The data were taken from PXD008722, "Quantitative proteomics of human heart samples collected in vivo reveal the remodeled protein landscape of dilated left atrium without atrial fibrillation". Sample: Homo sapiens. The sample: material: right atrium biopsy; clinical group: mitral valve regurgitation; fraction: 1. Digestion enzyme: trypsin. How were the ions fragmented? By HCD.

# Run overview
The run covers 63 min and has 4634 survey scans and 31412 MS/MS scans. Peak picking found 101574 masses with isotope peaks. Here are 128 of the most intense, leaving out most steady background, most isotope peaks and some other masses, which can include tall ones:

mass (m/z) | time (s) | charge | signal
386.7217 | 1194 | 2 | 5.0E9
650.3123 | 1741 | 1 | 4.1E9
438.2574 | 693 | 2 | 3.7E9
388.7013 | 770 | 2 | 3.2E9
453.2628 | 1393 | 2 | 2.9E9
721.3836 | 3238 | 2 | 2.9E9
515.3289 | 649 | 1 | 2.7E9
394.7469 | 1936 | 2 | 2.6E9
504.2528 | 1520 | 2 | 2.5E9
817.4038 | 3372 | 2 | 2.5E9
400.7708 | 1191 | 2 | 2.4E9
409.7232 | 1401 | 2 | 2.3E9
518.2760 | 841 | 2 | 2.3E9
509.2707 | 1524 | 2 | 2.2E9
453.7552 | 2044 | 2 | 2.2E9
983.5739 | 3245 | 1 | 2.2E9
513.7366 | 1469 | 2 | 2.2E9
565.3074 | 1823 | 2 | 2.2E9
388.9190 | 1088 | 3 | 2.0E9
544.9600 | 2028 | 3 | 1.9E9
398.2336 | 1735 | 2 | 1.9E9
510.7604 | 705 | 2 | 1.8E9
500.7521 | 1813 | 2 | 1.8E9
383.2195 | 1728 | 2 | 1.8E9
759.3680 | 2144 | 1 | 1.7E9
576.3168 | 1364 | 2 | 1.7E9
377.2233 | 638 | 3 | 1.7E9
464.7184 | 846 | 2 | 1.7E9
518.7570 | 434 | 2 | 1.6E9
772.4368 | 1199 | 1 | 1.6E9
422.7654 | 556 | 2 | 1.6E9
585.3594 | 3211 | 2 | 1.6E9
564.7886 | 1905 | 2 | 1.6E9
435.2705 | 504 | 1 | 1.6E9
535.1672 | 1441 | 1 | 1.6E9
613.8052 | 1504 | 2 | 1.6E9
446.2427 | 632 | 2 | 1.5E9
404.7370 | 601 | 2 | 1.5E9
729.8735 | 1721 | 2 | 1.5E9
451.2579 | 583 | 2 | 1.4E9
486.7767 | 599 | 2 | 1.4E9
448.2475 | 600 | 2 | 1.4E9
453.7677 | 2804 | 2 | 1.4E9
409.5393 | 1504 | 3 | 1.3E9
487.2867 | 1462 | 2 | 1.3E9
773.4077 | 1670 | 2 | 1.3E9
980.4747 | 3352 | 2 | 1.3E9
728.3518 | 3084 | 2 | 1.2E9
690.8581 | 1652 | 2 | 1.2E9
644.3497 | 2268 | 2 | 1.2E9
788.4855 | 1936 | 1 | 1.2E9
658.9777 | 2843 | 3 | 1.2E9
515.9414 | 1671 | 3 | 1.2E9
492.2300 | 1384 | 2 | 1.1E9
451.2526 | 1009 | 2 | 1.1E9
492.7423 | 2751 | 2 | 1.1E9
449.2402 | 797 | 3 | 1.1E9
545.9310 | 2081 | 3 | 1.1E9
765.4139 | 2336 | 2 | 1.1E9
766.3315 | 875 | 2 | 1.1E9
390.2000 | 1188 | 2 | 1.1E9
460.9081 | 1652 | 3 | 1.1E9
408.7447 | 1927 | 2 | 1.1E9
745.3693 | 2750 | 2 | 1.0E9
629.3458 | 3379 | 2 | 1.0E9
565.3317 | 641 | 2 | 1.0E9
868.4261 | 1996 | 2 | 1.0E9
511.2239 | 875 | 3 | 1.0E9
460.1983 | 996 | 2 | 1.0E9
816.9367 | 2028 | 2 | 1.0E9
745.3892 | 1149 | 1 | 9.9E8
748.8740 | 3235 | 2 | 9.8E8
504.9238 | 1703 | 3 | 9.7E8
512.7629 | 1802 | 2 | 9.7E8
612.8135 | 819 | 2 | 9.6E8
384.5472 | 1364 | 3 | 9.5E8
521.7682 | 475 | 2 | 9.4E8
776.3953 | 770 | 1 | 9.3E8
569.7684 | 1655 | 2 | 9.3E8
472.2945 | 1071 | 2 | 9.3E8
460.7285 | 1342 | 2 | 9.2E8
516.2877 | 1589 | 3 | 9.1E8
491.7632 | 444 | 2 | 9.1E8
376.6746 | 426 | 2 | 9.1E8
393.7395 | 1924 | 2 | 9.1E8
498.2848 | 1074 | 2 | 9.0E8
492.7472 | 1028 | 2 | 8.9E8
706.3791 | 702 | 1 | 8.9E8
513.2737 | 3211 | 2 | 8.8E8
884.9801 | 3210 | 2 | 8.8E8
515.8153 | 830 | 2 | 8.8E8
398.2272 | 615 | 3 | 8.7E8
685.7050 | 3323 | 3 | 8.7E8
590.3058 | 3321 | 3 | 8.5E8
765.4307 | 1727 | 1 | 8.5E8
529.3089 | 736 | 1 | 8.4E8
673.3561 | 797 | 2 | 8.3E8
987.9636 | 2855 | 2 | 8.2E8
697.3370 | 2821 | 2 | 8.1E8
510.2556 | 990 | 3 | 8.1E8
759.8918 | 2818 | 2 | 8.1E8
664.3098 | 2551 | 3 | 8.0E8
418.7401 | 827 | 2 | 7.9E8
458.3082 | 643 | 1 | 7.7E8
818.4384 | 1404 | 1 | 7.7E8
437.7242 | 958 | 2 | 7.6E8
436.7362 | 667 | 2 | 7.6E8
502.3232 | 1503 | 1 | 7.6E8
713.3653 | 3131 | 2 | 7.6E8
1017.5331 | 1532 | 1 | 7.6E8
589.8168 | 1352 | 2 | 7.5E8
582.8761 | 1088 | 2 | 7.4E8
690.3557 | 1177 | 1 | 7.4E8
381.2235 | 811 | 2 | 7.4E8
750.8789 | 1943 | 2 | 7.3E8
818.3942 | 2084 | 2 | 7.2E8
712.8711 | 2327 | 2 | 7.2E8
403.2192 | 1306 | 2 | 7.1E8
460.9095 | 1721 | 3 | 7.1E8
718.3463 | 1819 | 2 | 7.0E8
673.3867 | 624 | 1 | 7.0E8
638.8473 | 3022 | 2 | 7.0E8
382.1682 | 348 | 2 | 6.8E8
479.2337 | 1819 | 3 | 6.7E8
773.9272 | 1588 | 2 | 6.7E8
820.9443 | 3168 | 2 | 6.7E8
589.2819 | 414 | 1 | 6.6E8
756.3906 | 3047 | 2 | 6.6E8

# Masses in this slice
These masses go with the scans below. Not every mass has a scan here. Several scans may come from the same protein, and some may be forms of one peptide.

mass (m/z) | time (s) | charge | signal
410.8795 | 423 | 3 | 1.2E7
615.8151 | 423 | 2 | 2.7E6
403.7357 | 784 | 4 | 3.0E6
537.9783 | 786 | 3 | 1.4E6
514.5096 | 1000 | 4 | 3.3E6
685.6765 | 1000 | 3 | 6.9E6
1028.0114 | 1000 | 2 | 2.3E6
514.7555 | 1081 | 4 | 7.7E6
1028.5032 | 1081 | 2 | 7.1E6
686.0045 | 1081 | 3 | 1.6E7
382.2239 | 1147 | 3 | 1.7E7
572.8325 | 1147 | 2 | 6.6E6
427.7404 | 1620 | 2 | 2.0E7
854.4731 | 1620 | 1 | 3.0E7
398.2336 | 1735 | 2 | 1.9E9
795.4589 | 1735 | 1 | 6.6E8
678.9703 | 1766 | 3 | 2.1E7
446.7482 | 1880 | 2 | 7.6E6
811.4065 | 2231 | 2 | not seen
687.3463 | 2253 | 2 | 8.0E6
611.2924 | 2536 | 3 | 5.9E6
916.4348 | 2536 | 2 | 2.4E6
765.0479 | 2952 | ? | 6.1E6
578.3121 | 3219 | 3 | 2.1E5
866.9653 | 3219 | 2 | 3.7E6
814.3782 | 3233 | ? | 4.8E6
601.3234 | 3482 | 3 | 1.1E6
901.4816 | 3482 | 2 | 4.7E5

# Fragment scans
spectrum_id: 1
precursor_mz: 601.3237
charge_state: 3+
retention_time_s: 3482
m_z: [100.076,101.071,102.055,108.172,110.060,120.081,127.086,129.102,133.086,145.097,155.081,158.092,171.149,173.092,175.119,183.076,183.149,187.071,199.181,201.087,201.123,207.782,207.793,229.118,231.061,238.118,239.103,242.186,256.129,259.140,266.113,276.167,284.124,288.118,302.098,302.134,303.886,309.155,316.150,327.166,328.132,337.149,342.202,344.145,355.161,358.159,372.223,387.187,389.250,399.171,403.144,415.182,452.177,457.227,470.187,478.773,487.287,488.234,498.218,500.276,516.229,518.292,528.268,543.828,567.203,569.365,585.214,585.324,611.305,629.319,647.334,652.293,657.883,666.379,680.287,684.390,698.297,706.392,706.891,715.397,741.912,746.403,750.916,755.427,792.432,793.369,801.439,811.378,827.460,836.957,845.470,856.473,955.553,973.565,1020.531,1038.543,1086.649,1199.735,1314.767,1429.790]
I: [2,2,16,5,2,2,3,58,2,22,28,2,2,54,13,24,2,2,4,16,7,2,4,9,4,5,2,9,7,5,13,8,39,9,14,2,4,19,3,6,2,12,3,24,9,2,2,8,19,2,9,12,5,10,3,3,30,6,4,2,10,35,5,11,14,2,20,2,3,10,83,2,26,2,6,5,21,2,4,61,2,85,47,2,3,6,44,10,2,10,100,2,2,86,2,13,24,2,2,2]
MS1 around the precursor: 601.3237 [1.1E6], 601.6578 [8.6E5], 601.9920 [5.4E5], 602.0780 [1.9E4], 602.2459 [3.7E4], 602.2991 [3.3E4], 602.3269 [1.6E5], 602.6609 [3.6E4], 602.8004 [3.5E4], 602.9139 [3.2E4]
Likeliest peptide: EATADDLIKVVEELTR, very strong, 99%
Assignments: 102.055 -> a1, 158.092 -> y1-NH3, 173.092 -> a2, 175.119 -> y1, 183.076 -> b2-H2O, 187.071 -> int. AD, 201.087 -> b2, 201.123 -> int. DL-CO, 229.118 -> int. DL, 231.061 -> int. DD, 242.186 -> int. IK, 259.140 -> y2-NH3, 276.167 -> y2, 284.124 -> b3-H2O, 288.118 -> int. TAD, 302.098 -> int. ADD, 302.134 -> b3, 342.202 -> int. DLI, 344.145 -> int. DDL, 355.161 -> b4-H2O, 358.159 -> int. VEE, 372.223 -> y3-NH3, 389.250 -> y3, 403.144 -> int. TADD, 415.182 -> int. ADDL, 457.227 -> int. DDLI, 470.187 -> b5-H2O, 478.773 -> y8-NH3++, 487.287 -> y8++, 500.276 -> y4-H2O, 518.292 -> y4, 543.828 -> y9++, 585.214 -> b6-H2O, 629.319 -> y5-H2O, 647.334 -> y5, 657.883 -> y11++, 698.297 -> b7-H2O, 706.392 -> y12-H2O++, 706.891 -> y12-NH3++, 715.397 -> y12++, 741.912 -> y13-H2O++, 746.403 -> y6, 750.916 -> y13++, 792.432 -> y14-H2O++, 801.439 -> y14++, 811.378 -> b8-H2O, 827.460 -> y7-H2O, 836.957 -> y15++, 845.470 -> y7, 955.553 -> y8-H2O, 973.565 -> y8, 1038.543 -> b10-H2O, 1086.649 -> y9, 1199.735 -> y10, 1314.767 -> y11, 1429.790 -> y12

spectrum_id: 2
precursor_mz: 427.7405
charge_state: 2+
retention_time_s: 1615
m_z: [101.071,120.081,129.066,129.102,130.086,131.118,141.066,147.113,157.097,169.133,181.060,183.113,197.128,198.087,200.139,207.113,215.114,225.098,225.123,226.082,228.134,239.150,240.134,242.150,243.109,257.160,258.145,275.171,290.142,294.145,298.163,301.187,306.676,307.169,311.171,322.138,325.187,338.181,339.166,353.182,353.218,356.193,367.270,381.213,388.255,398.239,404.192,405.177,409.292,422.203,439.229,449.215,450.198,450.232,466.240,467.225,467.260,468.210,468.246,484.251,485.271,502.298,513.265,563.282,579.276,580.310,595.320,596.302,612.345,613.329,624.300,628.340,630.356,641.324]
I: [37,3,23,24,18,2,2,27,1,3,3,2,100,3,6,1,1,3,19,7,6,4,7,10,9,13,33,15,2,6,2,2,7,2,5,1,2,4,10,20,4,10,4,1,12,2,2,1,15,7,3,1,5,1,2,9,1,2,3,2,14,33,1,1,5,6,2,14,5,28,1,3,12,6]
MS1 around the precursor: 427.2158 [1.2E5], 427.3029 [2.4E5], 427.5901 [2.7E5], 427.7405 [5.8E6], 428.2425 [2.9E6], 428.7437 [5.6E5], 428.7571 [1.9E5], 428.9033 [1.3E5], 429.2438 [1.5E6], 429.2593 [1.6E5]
Likeliest peptide: (pyro)-QIQNLQK, very strong, 99%
Assignments: 101.071 -> imm Q, 129.102 -> y1-H2O, 130.086 -> y1-NH3, 147.113 -> y1, 197.128 -> a2, 200.139 -> int. NL-CO, 207.113 -> b2-H2O, 215.114 -> int. QN-CO, 225.123 -> b2, 228.134 -> int. NL, 242.150 -> int. IQ, 243.109 -> int. QN, 257.160 -> y2-H2O, 258.145 -> y2-NH3, 275.171 -> y2, 307.169 -> y5-NH3++, 325.187 -> a3, 353.182 -> b3, 356.193 -> int. IQN, 388.255 -> y3, 439.229 -> a4, 449.215 -> b4-H2O, 450.198 -> b4-NH3, 467.225 -> b4, 484.251 -> int. QNLQ, 485.271 -> y4-NH3, 502.298 -> y4, 563.282 -> b5-NH3, 580.310 -> b5, 613.329 -> y5-NH3, 630.356 -> y5

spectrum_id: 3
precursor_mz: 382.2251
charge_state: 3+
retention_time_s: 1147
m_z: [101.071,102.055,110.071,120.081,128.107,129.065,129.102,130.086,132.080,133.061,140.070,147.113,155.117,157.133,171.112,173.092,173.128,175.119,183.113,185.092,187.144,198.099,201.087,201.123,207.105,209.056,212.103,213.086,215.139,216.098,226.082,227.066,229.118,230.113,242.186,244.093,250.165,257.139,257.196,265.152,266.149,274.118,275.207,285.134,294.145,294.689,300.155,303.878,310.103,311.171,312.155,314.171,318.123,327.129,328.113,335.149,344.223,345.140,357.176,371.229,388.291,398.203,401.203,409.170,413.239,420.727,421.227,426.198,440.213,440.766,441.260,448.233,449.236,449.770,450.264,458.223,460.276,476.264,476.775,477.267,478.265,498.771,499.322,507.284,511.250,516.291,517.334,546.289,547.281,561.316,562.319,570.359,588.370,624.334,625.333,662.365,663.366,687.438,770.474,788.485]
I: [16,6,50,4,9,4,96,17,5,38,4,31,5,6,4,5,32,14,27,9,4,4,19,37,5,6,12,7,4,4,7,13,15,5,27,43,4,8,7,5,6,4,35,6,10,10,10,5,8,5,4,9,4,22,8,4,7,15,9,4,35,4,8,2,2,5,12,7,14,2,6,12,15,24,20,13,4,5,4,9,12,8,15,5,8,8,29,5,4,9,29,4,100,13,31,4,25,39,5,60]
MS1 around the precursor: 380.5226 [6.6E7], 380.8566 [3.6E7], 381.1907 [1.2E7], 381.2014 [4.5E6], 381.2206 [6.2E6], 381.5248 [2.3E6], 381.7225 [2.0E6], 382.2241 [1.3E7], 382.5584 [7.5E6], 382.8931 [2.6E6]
Likeliest peptide: LDQTVAELKK, very strong, 99%
Assignments: 101.071 -> imm Q, 102.055 -> imm E, 129.102 -> y1-H2O, 130.086 -> y1-NH3, 147.113 -> y1, 201.123 -> a2, 229.118 -> b2, 250.165 -> y4-H2O++, 257.196 -> y2-H2O, 275.207 -> y2, 294.689 -> y5++, 300.155 -> int. VAE, 314.171 -> int. AEL, 327.129 -> int. DQT-H2O, 344.223 -> y6++, 345.140 -> int. DQT, 357.176 -> b3, 371.229 -> int. ELK, 388.291 -> y3, 401.203 -> int. TVAE, 413.239 -> int. VAEL, 440.213 -> b4-H2O, 449.770 -> y8-H2O++, 450.264 -> y8-NH3++, 458.223 -> b4, 499.322 -> y4-H2O, 507.284 -> y9-H2O++, 516.291 -> y9++, 517.334 -> y4, 570.359 -> y5-H2O, 588.370 -> y5, 687.438 -> y6, 770.474 -> y7-H2O, 788.485 -> y7

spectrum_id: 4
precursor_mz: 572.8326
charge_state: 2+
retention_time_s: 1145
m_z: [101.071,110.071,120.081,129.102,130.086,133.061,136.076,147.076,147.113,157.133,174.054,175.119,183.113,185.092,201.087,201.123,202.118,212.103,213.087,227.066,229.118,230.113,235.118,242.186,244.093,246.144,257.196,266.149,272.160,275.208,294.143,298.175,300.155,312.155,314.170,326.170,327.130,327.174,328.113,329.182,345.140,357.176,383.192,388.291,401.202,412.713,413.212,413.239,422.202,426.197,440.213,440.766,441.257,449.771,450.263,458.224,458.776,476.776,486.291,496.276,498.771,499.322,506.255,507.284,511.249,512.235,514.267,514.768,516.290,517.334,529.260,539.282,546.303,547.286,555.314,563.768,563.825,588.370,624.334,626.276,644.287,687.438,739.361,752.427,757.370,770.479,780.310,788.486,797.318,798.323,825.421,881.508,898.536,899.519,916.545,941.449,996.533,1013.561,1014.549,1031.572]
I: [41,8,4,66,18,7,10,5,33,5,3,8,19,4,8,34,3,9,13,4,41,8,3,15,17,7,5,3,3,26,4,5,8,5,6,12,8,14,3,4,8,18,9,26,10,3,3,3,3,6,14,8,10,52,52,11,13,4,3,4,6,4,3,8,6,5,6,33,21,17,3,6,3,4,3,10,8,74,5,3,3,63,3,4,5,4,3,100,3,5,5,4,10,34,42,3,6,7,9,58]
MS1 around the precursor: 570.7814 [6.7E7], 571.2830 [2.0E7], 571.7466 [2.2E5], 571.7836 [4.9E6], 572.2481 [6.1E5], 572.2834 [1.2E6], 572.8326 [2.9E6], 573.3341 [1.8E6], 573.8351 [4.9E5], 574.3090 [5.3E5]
Same neutral mass as scan 3, in a different charge state and at about the same time. Recurring here: that scan's y1, y2, y3, y4, y5, y6, y7 and y9++.
Likeliest peptide: LDQTVAELKK, very strong, 99%
Assignments: 101.071 -> imm Q, 129.102 -> y1-H2O, 130.086 -> y1-NH3, 147.113 -> y1, 201.087 -> int. AE, 201.123 -> a2, 202.118 -> int. QT-CO, 212.103 -> int. QT-H2O, 229.118 -> b2, 230.113 -> int. QT, 242.186 -> int. LK, 244.093 -> int. DQ, 257.196 -> y2-H2O, 272.160 -> int. TVA, 275.208 -> y2, 300.155 -> int. VAE, 314.170 -> int. AEL, 327.130 -> int. DQT-H2O, 329.182 -> a3, 345.140 -> int. DQT, 357.176 -> b3, 388.291 -> y3, 401.202 -> int. TVAE, 413.239 -> int. VAEL, 440.213 -> b4-H2O, 449.771 -> y8-H2O++, 450.263 -> y8-NH3++, 458.224 -> b4, 458.776 -> y8++, 499.322 -> y4-H2O, 507.284 -> y9-H2O++, 516.290 -> y9++, 517.334 -> y4, 539.282 -> b5-H2O, 563.825 -> parent-H2O++, 588.370 -> y5, 687.438 -> y6, 739.361 -> b7-H2O, 757.370 -> b7, 770.479 -> y7-H2O, 788.486 -> y7, 898.536 -> y8-H2O, 899.519 -> y8-NH3, 916.545 -> y8, 1013.561 -> y9-H2O, 1014.549 -> y9-NH3, 1031.572 -> y9

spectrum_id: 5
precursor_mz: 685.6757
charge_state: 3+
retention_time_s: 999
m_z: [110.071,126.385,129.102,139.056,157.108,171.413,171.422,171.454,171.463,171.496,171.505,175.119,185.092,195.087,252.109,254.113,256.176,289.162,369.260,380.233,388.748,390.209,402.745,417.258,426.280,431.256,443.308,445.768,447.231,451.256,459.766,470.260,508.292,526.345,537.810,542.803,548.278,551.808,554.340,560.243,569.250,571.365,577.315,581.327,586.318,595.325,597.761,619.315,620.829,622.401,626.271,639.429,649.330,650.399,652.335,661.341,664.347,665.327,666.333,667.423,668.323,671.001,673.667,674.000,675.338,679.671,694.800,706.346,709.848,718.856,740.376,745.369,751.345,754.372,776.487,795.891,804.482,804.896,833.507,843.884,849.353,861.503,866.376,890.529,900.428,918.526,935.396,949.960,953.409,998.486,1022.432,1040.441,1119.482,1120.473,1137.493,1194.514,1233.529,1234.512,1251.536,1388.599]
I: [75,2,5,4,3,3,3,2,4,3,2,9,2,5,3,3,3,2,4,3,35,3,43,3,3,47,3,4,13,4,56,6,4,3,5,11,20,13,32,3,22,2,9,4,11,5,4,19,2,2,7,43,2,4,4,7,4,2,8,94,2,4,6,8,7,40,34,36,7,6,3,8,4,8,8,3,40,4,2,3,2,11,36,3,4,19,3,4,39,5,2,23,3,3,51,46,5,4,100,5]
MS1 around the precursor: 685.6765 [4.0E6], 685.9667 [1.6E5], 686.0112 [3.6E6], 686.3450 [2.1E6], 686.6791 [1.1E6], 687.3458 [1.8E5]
Likeliest peptide: RVLGQLHGGPSSC(cam)SATGTNR, very strong, 99%
Assignments: 110.071 -> imm H, 157.108 -> y1-H2O, 175.119 -> y1, 185.092 -> int. PS, 195.087 -> int. HG, 252.109 -> int. HGG, 256.176 -> b2, 289.162 -> y2, 369.260 -> b3, 390.209 -> y3, 402.745 -> b7++, 426.280 -> b4, 431.256 -> b8++, 447.231 -> y4, 451.256 -> b9-NH3++, 459.766 -> b9++, 508.292 -> b10++, 526.345 -> a5, 542.803 -> b11-H2O++, 548.278 -> y5, 551.808 -> b11++, 554.340 -> b5, 560.243 -> y11-H2O++, 569.250 -> y11++, 586.318 -> b12-H2O++, 595.325 -> b12++, 597.761 -> y12++, 619.315 -> y6, 626.271 -> y13++, 639.429 -> a6, 650.399 -> b6-NH3, 666.333 -> b13-H2O++, 667.423 -> b6, 675.338 -> b13++, 679.671 -> parent-H2O+++, 694.800 -> y14++, 706.346 -> y7, 709.848 -> b14-H2O++, 718.856 -> b14++, 745.369 -> b15-H2O++, 751.345 -> y15++, 754.372 -> b15++, 776.487 -> a7, 795.891 -> b16-H2O++, 804.482 -> b7, 804.896 -> b16++, 833.507 -> a8, 843.884 -> y17++, 849.353 -> y8-NH3, 861.503 -> b8, 866.376 -> y8, 890.529 -> a9, 900.428 -> y18++, 918.526 -> b9, 935.396 -> y9-H2O, 949.960 -> y19++, 953.409 -> y9, 1022.432 -> y10-H2O, 1040.441 -> y10, 1119.482 -> y11-H2O, 1120.473 -> y11-NH3, 1137.493 -> y11, 1194.514 -> y12, 1233.529 -> y13-H2O, 1234.512 -> y13-NH3, 1251.536 -> y13, 1388.599 -> y14

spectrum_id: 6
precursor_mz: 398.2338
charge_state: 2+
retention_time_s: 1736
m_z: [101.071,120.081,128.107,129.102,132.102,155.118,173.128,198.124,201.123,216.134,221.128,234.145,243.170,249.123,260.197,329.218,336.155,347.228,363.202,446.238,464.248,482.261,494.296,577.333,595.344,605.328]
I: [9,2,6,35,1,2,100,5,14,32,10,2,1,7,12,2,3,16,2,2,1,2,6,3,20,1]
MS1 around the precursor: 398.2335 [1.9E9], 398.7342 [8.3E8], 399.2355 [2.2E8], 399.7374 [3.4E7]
Likeliest peptide: TVTFSKL, very strong, 99%
Assignments: 120.081 -> imm F, 132.102 -> y1, 173.128 -> a2, 198.124 -> int. SK-H2O, 201.123 -> b2, 216.134 -> int. SK, 221.128 -> int. TF-CO, 243.170 -> y2-NH3, 249.123 -> int. TF, 260.197 -> y2, 329.218 -> y3-H2O, 336.155 -> int. TFS, 347.228 -> y3, 363.202 -> int. FSK, 464.248 -> int. TFSK, 494.296 -> y4, 577.333 -> y5-H2O, 595.344 -> y5

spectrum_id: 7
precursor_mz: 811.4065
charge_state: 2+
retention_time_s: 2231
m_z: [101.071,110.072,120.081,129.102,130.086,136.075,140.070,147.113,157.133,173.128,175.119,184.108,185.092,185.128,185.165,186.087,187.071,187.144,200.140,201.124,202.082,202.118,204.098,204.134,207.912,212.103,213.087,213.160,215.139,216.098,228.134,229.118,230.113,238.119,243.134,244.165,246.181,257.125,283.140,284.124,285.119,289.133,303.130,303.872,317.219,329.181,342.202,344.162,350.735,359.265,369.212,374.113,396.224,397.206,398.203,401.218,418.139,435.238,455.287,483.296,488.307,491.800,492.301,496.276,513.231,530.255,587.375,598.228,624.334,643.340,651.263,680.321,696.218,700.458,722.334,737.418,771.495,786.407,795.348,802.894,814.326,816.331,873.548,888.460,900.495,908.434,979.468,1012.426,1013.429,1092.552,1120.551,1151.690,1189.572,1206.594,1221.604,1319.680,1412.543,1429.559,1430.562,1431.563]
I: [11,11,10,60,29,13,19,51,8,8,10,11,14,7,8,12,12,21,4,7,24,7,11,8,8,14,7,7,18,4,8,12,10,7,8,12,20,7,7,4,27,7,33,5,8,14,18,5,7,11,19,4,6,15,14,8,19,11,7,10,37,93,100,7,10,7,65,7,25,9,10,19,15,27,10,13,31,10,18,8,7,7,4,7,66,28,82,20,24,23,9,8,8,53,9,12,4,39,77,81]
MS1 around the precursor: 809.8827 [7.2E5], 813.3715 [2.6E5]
Likeliest peptide: SNTLNIALDNMC(cam)KK, very strong, 99%
Assignments: 129.102 -> y1-H2O, 130.086 -> y1-NH3, 147.113 -> y1, 202.082 -> b2, 285.119 -> b3-H2O, 303.130 -> b3, 329.181 -> int. NTL, 398.203 -> b4-H2O, 435.238 -> y3, 513.231 -> b5-NH3, 530.255 -> b5, 643.340 -> b6, 680.321 -> y5, 795.348 -> y6, 802.894 -> parent-NH3++, 908.434 -> y7, 979.468 -> y8, 1092.552 -> y9, 1189.572 -> y10-NH3, 1206.594 -> y10, 1319.680 -> y11

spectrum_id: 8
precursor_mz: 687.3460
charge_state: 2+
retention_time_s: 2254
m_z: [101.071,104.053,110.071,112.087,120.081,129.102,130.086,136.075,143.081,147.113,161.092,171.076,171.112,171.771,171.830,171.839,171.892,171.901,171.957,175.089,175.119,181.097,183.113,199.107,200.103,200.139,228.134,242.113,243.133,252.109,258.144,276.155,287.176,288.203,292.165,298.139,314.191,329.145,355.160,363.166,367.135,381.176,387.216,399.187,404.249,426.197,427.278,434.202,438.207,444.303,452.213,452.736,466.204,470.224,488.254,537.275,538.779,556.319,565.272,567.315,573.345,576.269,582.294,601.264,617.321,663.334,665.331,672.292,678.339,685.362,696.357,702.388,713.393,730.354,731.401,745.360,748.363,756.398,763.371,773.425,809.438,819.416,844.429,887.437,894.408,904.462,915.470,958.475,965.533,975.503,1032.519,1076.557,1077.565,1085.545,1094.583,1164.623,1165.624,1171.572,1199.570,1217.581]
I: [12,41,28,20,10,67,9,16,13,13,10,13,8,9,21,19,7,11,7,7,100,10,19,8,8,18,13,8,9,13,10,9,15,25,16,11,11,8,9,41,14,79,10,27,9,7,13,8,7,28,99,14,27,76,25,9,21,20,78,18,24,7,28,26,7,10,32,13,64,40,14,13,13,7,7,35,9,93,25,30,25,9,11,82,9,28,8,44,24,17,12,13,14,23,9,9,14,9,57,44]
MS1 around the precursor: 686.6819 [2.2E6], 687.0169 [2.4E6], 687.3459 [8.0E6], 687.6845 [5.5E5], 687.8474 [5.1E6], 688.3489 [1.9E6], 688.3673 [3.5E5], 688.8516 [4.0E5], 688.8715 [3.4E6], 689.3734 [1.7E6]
Likeliest peptide: (pyro)-QVSTAMAEEIRR, very strong, 99%
Assignments: 101.071 -> imm Q, 104.053 -> imm M, 112.087 -> imm R-NH3, 175.119 -> y1, 183.113 -> a2, 243.133 -> int. EI, 298.139 -> b3, 314.191 -> y2-NH3, 381.176 -> b4-H2O, 387.216 -> y6++, 399.187 -> b4, 427.278 -> y3-NH3, 444.303 -> y3, 452.213 -> b5-H2O, 452.736 -> y7++, 470.224 -> b5, 488.254 -> y8++, 538.779 -> y9++, 556.319 -> y4-NH3, 573.345 -> y4, 582.294 -> y10++, 601.264 -> b6, 678.339 -> parent-H2O++, 685.362 -> y5-NH3, 702.388 -> y5, 756.398 -> y6-NH3, 773.425 -> y6, 887.437 -> y7-NH3, 904.462 -> y7, 958.475 -> y8-NH3, 975.503 -> y8, 1076.557 -> y9, 1077.565 -> y9 13C, 1171.572 -> a11, 1199.570 -> b11

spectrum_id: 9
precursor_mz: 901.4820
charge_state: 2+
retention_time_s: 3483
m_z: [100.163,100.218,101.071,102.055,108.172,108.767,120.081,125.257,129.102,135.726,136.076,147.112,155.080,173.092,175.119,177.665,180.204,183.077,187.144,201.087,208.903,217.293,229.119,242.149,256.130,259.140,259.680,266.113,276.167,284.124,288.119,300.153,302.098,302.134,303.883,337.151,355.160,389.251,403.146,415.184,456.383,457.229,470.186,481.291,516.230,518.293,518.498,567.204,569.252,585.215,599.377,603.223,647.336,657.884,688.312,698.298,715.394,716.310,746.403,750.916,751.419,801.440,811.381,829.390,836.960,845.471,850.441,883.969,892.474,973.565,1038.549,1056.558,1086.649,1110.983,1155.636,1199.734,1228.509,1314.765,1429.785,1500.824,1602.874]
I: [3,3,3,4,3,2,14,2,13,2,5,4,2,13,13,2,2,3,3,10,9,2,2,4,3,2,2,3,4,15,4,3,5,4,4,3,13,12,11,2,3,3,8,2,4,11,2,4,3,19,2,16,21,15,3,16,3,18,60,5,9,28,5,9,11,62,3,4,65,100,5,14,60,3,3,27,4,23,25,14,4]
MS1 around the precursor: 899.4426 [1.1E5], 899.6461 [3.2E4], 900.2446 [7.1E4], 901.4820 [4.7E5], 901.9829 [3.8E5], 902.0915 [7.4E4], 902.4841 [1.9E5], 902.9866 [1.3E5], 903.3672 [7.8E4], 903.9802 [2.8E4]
Same neutral mass as scan 1, at another charge and at about the same time. The peaks in common include scan 1's y10, y11, y11++, y12, y12++, y13++, y14++ and y15++.
Likeliest peptide: EATADDLIKVVEELTR, very strong, 99%
Assignments: 102.055 -> a1, 173.092 -> a2, 175.119 -> y1, 183.077 -> b2-H2O, 201.087 -> b2, 229.119 -> int. DL, 259.140 -> y2-NH3, 276.167 -> y2, 284.124 -> b3-H2O, 288.119 -> int. TAD, 302.098 -> int. ADD, 302.134 -> b3, 355.160 -> b4-H2O, 389.251 -> y3, 403.146 -> int. TADD, 415.184 -> int. ADDL, 457.229 -> int. DDLI, 470.186 -> b5-H2O, 518.293 -> y4, 585.215 -> b6-H2O, 603.223 -> b6, 647.336 -> y5, 657.884 -> y11++, 688.312 -> a7, 698.298 -> b7-H2O, 715.394 -> y12++, 716.310 -> b7, 746.403 -> y6, 750.916 -> y13++, 751.419 -> y13++ 13C, 801.440 -> y14++, 811.381 -> b8-H2O, 829.390 -> b8, 836.960 -> y15++, 845.471 -> y7, 892.474 -> parent-H2O++, 973.565 -> y8, 1038.549 -> b10-H2O, 1056.558 -> b10, 1086.649 -> y9, 1199.734 -> y10, 1314.765 -> y11, 1429.785 -> y12, 1500.824 -> y13

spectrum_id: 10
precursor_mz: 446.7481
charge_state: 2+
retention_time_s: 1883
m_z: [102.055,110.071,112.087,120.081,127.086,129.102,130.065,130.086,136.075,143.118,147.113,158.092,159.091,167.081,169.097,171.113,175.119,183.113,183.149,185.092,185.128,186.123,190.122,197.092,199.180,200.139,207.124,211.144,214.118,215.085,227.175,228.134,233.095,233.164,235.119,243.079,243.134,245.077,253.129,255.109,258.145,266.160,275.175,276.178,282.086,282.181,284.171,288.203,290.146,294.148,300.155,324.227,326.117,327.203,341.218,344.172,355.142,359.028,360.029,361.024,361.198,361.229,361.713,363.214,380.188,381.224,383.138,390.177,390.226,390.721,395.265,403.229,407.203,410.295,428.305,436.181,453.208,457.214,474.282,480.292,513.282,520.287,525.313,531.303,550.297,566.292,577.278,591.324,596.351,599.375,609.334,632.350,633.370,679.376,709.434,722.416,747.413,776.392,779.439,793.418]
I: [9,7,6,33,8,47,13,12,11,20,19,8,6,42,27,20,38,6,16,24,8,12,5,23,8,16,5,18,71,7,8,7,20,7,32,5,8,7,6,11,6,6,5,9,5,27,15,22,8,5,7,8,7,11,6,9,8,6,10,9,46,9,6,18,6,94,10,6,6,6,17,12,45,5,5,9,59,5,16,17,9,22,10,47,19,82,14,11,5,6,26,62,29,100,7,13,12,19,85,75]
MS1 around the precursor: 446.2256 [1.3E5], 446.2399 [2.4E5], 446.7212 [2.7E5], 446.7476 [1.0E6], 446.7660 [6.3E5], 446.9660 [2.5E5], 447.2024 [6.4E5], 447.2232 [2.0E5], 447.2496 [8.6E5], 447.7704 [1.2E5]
Likeliest peptide: VNLLYS(fo)R, strong, 90%
Assignments: 112.087 -> imm R-NH3, 136.075 -> imm Y, 158.092 -> y1-NH3, 175.119 -> y1, 186.123 -> a2, 197.092 -> b2-NH3, 214.118 -> b2, 290.146 -> y2, 327.203 -> b3, 341.218 -> int. NLL, 436.181 -> y3-NH3, 453.208 -> y3, 566.292 -> y4, 679.376 -> y5, 776.392 -> y6-NH3, 793.418 -> y6

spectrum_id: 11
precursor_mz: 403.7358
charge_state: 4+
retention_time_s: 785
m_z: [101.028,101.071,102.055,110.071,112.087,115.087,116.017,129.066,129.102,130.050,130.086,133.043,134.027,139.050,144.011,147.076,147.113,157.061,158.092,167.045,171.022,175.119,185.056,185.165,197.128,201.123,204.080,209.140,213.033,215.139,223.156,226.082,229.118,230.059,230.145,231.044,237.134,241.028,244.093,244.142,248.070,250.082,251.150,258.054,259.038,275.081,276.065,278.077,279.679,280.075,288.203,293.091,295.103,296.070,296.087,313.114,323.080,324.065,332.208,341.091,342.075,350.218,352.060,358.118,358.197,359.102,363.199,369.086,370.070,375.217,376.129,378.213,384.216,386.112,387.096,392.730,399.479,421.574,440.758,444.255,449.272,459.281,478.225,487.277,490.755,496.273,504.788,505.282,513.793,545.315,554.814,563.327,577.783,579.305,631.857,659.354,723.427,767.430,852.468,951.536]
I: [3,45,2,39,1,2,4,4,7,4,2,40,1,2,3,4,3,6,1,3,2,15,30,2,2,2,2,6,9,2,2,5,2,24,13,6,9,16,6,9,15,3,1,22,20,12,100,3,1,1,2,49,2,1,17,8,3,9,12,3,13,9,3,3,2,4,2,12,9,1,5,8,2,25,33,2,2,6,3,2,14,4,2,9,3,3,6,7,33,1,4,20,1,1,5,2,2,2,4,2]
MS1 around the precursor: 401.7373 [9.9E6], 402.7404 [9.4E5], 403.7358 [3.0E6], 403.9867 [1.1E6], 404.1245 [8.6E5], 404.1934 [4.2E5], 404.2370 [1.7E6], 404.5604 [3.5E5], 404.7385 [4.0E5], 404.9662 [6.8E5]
Likeliest peptide: HVLHVQ(deam)LNRPNKR, very strong, 99%
Assignments: 110.071 -> imm H, 112.087 -> imm R-NH3, 158.092 -> y1-NH3, 175.119 -> y1, 209.140 -> a2, 237.134 -> b2, 244.142 -> b4++, 332.208 -> b3-H2O, 350.218 -> b3, 358.197 -> b6++, 384.216 -> y6-NH3++, 392.730 -> y6++, 399.479 -> parent-NH3++++, 421.574 -> y10+++, 440.758 -> y7-NH3++, 449.272 -> y7++, 459.281 -> a4, 487.277 -> b4, 505.282 -> y8-NH3++, 513.793 -> y8++, 554.814 -> y9-NH3++, 563.327 -> y9++, 631.857 -> y10++, 767.430 -> y6-NH3

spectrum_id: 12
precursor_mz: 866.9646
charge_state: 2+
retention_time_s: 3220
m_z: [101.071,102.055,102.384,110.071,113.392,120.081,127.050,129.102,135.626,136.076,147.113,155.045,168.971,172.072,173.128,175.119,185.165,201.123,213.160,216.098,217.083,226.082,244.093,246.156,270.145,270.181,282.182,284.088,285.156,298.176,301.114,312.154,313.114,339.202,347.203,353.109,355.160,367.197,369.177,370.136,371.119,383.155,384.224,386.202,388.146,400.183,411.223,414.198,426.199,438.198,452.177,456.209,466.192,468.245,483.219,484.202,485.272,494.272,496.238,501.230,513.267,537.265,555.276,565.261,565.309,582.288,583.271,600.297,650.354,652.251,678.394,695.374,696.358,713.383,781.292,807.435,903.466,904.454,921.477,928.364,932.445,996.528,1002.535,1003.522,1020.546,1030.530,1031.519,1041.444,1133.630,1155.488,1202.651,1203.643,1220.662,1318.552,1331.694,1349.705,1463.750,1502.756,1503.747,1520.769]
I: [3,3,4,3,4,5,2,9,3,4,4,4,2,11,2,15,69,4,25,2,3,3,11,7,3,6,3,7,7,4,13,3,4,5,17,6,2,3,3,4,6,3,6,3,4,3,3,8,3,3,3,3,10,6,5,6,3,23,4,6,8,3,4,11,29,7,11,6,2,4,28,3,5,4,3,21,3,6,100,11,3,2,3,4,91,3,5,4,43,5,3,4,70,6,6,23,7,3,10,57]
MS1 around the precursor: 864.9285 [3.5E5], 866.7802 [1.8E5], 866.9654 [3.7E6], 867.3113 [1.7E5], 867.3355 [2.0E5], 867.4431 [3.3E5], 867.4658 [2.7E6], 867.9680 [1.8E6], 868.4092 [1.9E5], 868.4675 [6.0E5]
Likeliest peptide: VIGNQ(deam)SLVNELAFTAR, very strong, 99%
Assignments: 102.055 -> imm E, 120.081 -> imm F, 172.072 -> int. GN, 173.128 -> int. SL-CO, 175.119 -> y1, 185.165 -> a2, 201.123 -> int. SL, 213.160 -> b2, 216.098 -> int. NQ(deam)-CO, 217.083 -> int. Q(deam)S, 244.093 -> int. NQ(deam), 246.156 -> y2, 270.181 -> b3, 285.156 -> int. IGN, 301.114 -> int. GNQ(deam), 347.203 -> y3, 367.197 -> b4-NH3, 384.224 -> b4, 388.146 -> int. GNQ(deam)S, 414.198 -> int. IGNQ(deam), 485.272 -> a5, 494.272 -> y4, 496.238 -> b5-NH3, 513.267 -> b5, 565.309 -> y5, 582.288 -> b6-H2O, 583.271 -> b6-NH3, 600.297 -> b6, 678.394 -> y6, 695.374 -> b7-H2O, 696.358 -> b7-NH3, 713.383 -> b7, 807.435 -> y7, 903.466 -> y8-H2O, 904.454 -> y8-NH3, 921.477 -> y8, 1002.535 -> y9-H2O, 1003.522 -> y9-NH3, 1020.546 -> y9, 1133.630 -> y10, 1202.651 -> y11-H2O, 1203.643 -> y11-NH3, 1220.662 -> y11, 1331.694 -> y12-H2O, 1349.705 -> y12, 1463.750 -> y13, 1502.756 -> y14-H2O, 1503.747 -> y14-NH3, 1520.769 -> y14

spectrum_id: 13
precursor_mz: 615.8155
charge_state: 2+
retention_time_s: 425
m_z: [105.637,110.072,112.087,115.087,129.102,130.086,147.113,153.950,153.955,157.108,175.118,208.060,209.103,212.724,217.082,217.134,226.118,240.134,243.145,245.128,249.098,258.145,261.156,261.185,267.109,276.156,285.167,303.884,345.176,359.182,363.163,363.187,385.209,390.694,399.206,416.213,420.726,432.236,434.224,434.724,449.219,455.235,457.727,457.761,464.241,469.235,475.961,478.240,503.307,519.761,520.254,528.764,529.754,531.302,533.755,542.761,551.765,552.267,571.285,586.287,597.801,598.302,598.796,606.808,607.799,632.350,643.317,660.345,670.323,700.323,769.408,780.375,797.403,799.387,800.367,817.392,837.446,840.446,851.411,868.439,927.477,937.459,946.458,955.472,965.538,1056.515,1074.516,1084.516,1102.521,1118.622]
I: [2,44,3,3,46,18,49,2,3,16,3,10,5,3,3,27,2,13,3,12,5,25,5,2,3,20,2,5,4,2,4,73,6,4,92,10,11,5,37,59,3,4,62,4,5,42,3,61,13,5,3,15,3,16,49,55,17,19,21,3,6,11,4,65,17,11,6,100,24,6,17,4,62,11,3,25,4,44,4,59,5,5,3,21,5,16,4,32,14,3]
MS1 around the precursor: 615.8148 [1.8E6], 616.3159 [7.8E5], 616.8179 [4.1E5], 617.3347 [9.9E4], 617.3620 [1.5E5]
Likeliest peptide: RQFVEHASEK, very strong, 99%
Assignments: 110.072 -> imm H, 112.087 -> imm R-NH3, 129.102 -> y1-H2O, 130.086 -> y1-NH3, 147.113 -> y1, 209.103 -> int. HA, 217.082 -> int. SE, 249.098 -> int. EH-H2O, 258.145 -> y2-H2O, 267.109 -> int. EH, 276.156 -> y2, 285.167 -> b2, 345.176 -> y3-H2O, 363.187 -> y3, 390.694 -> b6-NH3++, 399.206 -> b6++, 416.213 -> y4-H2O, 432.236 -> b3, 434.224 -> y4, 434.724 -> b7++, 469.235 -> b8-H2O++, 478.240 -> b8++, 503.307 -> a4, 531.302 -> b4, 533.755 -> b9-H2O++, 542.761 -> b9++, 571.285 -> y5, 606.808 -> parent-H2O++, 632.350 -> a5, 643.317 -> b5-NH3, 660.345 -> b5, 700.323 -> y6, 769.408 -> a6, 780.375 -> b6-NH3, 797.403 -> b6, 799.387 -> y7, 840.446 -> a7, 851.411 -> b7-NH3, 868.439 -> b7, 927.477 -> a8, 937.459 -> b8-H2O, 946.458 -> y8, 955.472 -> b8, 1056.515 -> y9-H2O, 1074.516 -> y9, 1084.516 -> b9

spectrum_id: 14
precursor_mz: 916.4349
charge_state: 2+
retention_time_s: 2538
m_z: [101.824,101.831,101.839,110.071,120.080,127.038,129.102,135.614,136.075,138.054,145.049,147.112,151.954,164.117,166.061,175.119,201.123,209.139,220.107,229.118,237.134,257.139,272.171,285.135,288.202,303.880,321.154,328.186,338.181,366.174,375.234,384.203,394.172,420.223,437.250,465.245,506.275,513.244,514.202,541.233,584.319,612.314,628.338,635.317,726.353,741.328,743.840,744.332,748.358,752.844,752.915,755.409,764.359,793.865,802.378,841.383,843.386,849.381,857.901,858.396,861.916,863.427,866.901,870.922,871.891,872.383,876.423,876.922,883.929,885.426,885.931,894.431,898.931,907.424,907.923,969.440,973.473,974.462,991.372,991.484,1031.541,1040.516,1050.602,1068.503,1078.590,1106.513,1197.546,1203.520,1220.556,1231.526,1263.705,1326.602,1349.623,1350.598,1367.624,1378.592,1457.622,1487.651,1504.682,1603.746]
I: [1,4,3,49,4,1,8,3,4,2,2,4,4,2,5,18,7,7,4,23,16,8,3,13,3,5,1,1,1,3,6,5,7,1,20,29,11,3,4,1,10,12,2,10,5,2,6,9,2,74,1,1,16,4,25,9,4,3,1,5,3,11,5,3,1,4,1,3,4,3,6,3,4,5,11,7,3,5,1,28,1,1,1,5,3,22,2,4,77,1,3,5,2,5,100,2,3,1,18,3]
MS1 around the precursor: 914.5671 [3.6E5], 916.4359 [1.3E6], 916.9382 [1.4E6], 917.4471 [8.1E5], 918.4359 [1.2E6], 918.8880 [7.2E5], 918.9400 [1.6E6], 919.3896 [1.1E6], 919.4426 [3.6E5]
Likeliest peptide: VEVHFNDQVEEMSIR, very strong, 99%
Assignments: 110.071 -> imm H, 120.080 -> imm F, 175.119 -> y1, 201.123 -> a2, 209.139 -> int. VH-CO, 229.118 -> b2, 237.134 -> int. VH, 257.139 -> int. HF-CO, 285.135 -> int. HF, 288.202 -> y2, 328.186 -> b3, 366.174 -> int. EVH, 375.234 -> y3, 384.203 -> int. VHF, 437.250 -> a4, 465.245 -> b4, 506.275 -> y4, 513.244 -> int. EVHF, 514.202 -> int. HFND, 584.319 -> a5, 612.314 -> b5, 635.317 -> y5, 726.353 -> b6, 743.840 -> y12-H2O++, 744.332 -> y12-NH3++, 752.844 -> y12++, 764.359 -> y6, 793.865 -> y13-NH3++, 802.378 -> y13++, 841.383 -> b7, 857.901 -> y14-H2O++, 863.427 -> y7, 866.901 -> y14++, 907.424 -> parent-H2O++, 907.923 -> parent-NH3++, 969.440 -> b8, 973.473 -> y8-H2O, 974.462 -> y8-NH3, 991.484 -> y8, 1040.516 -> a9, 1068.503 -> b9, 1106.513 -> y9, 1197.546 -> b10, 1203.520 -> y10-NH3, 1220.556 -> y10, 1326.602 -> b11, 1349.623 -> y11-H2O, 1350.598 -> y11-NH3, 1367.624 -> y11, 1457.622 -> b12, 1487.651 -> y12-NH3, 1504.682 -> y12, 1603.746 -> y13

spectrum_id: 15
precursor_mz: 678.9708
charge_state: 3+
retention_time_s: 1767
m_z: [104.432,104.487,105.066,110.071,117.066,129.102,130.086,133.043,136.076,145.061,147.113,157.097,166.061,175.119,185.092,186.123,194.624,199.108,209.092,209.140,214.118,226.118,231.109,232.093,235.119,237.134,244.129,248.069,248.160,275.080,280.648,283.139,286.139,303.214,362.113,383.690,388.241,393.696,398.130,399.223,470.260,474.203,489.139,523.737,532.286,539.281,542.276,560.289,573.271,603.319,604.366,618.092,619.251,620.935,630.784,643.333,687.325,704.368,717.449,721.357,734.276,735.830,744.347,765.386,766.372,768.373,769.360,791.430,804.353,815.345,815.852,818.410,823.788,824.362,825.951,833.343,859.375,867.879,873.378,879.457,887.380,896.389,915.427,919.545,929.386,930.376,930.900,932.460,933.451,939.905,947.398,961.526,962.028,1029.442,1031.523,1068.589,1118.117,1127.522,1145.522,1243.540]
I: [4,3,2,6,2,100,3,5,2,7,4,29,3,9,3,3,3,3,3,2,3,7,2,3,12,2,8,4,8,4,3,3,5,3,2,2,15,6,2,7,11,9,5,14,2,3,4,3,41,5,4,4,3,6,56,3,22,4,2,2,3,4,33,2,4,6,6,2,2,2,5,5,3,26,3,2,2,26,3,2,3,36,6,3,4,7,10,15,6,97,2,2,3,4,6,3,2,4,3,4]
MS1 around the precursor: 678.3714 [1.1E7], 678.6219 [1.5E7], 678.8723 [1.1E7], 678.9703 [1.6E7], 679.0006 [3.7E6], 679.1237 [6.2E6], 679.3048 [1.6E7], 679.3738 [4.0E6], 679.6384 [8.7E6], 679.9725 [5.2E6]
Likeliest peptide: no confident match

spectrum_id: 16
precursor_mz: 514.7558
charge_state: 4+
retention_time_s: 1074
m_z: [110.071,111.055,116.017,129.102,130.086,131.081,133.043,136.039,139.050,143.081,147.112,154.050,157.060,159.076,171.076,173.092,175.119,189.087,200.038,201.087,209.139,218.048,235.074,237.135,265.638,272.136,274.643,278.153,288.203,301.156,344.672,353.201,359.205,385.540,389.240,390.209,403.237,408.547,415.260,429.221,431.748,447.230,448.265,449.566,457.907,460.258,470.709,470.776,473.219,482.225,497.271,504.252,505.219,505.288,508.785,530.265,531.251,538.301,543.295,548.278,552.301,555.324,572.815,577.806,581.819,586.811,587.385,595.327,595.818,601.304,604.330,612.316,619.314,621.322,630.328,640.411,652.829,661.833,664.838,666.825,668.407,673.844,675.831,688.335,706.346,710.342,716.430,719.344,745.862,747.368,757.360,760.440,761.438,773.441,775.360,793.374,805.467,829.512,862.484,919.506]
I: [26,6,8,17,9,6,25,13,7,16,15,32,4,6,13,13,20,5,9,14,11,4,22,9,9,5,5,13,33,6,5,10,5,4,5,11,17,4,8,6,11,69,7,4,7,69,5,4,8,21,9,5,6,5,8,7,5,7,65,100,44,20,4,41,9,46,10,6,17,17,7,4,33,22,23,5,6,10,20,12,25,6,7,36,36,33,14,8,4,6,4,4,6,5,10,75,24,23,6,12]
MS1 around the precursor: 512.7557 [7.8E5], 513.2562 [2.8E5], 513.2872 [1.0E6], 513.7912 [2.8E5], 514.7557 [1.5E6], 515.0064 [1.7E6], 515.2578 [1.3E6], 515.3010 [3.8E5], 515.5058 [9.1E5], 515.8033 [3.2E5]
Relative to scan 5, the neutral mass is about 0.99 Da heavier. The peaks in common include scan 5's y1, y3, y4, y5, y6 and y7. Shifted by that mass, divided by the ion's charge: scan 5's b5 to 555.324, b6 to 668.407, b7 to 805.467, b7++ to 403.237, b8 to 862.484.
Likeliest peptide: RVLGQ(deam)LHGGPSSC(cam)SATGTNR, strong, 95%
Assignments: 110.071 -> imm H, 131.081 -> int. SA-CO, 133.043 -> imm C(cam), 159.076 -> int. SA, 173.092 -> int. AT, 175.119 -> y1, 265.638 -> y5-H2O++, 272.136 -> y2-NH3, 274.643 -> y5++, 301.156 -> y6-H2O++, 344.672 -> y7-H2O++, 390.209 -> y3, 403.237 -> b7++, 429.221 -> y4-H2O, 431.748 -> b8++, 447.230 -> y4, 460.258 -> b9++, 508.785 -> b10++, 530.265 -> y5-H2O, 531.251 -> y5-NH3, 538.301 -> b5-NH3, 543.295 -> b11-H2O++, 548.278 -> y5, 552.301 -> b11++, 555.324 -> b5, 586.811 -> b12-H2O++, 595.818 -> b12++, 601.304 -> y6-H2O, 619.314 -> y6, 640.411 -> a6, 666.825 -> b13-H2O++, 668.407 -> b6, 675.831 -> b13++, 688.335 -> y7-H2O, 706.346 -> y7, 710.342 -> b14-H2O++, 719.344 -> b14++, 745.862 -> b15-H2O++, 805.467 -> b7, 862.484 -> b8, 919.506 -> b9

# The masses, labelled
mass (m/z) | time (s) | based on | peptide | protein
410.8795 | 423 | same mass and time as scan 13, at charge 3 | RQFVEHASEK | MFN2
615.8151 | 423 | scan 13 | RQFVEHASEK | MFN2
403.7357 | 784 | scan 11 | HVLHVQ(deam)LNRPNKR | ECH1
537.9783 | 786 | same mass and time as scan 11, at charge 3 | HVLHVQ(deam)LNRPNKR | ECH1
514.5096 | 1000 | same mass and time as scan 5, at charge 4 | RVLGQLHGGPSSC(cam)SATGTNR | Protease 1 (P15636) of Achromobacter lyticus, a contaminant
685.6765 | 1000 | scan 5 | RVLGQLHGGPSSC(cam)SATGTNR | Protease 1 (P15636) of Achromobacter lyticus, a contaminant
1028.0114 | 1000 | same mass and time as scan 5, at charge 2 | RVLGQLHGGPSSC(cam)SATGTNR | Protease 1 (P15636) of Achromobacter lyticus, a contaminant
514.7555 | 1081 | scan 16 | RVLGQ(deam)LHGGPSSC(cam)SATGTNR | Protease 1 (P15636) of Achromobacter lyticus, a contaminant
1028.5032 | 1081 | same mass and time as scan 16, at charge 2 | RVLGQ(deam)LHGGPSSC(cam)SATGTNR | Protease 1 (P15636) of Achromobacter lyticus, a contaminant
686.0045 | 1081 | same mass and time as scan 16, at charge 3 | RVLGQ(deam)LHGGPSSC(cam)SATGTNR | Protease 1 (P15636) of Achromobacter lyticus, a contaminant
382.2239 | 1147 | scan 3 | LDQTVAELKK | TBCEL
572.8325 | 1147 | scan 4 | LDQTVAELKK | TBCEL
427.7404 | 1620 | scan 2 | (pyro)-QIQNLQK | PRKAR1A
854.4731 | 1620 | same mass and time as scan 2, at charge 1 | (pyro)-QIQNLQK | PRKAR1A
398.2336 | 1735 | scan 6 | TVTFSKL | ECH1
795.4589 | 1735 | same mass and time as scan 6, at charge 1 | TVTFSKL | ECH1
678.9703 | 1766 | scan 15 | not assigned | -
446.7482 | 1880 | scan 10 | VNLLYS(fo)R | ECH1
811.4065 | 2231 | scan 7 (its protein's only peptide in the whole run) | SNTLNIALDNMC(cam)KK | CTNNA3 (rests on one peptide)
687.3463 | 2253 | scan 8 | (pyro)-QVSTAMAEEIRR | MFN2
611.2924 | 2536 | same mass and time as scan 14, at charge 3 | VEVHFNDQVEEMSIR | TBCEL
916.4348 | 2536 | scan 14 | VEVHFNDQVEEMSIR | TBCEL
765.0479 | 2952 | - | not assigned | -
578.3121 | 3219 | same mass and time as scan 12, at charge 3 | VIGNQ(deam)SLVNELAFTAR | ECH1
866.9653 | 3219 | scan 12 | VIGNQ(deam)SLVNELAFTAR | ECH1
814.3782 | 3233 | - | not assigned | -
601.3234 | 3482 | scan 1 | EATADDLIKVVEELTR | DDB1
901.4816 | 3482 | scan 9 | EATADDLIKVVEELTR | DDB1

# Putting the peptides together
- Scans 3, 4 and 14: 2 peptides of Tubulin-specific chaperone cofactor E-like protein (TBCEL, Q5QJ74). These scans cover residues 346-370 of its 424 residues.
- Scans 6, 10, 11 and 12: 4 peptides of Delta(3,5)-Delta(2,4)-dienoyl-CoA isomerase, mitochondrial (ECH1, Q13011). These scans cover residues 66-78, 215-230, 277-283 and 322-328 of its 328 residues.
- Scans 8 and 13: 2 peptides of Mitofusin-2 (MFN2, O95140). These scans cover residues 429-440 and 663-672 of its 757 residues.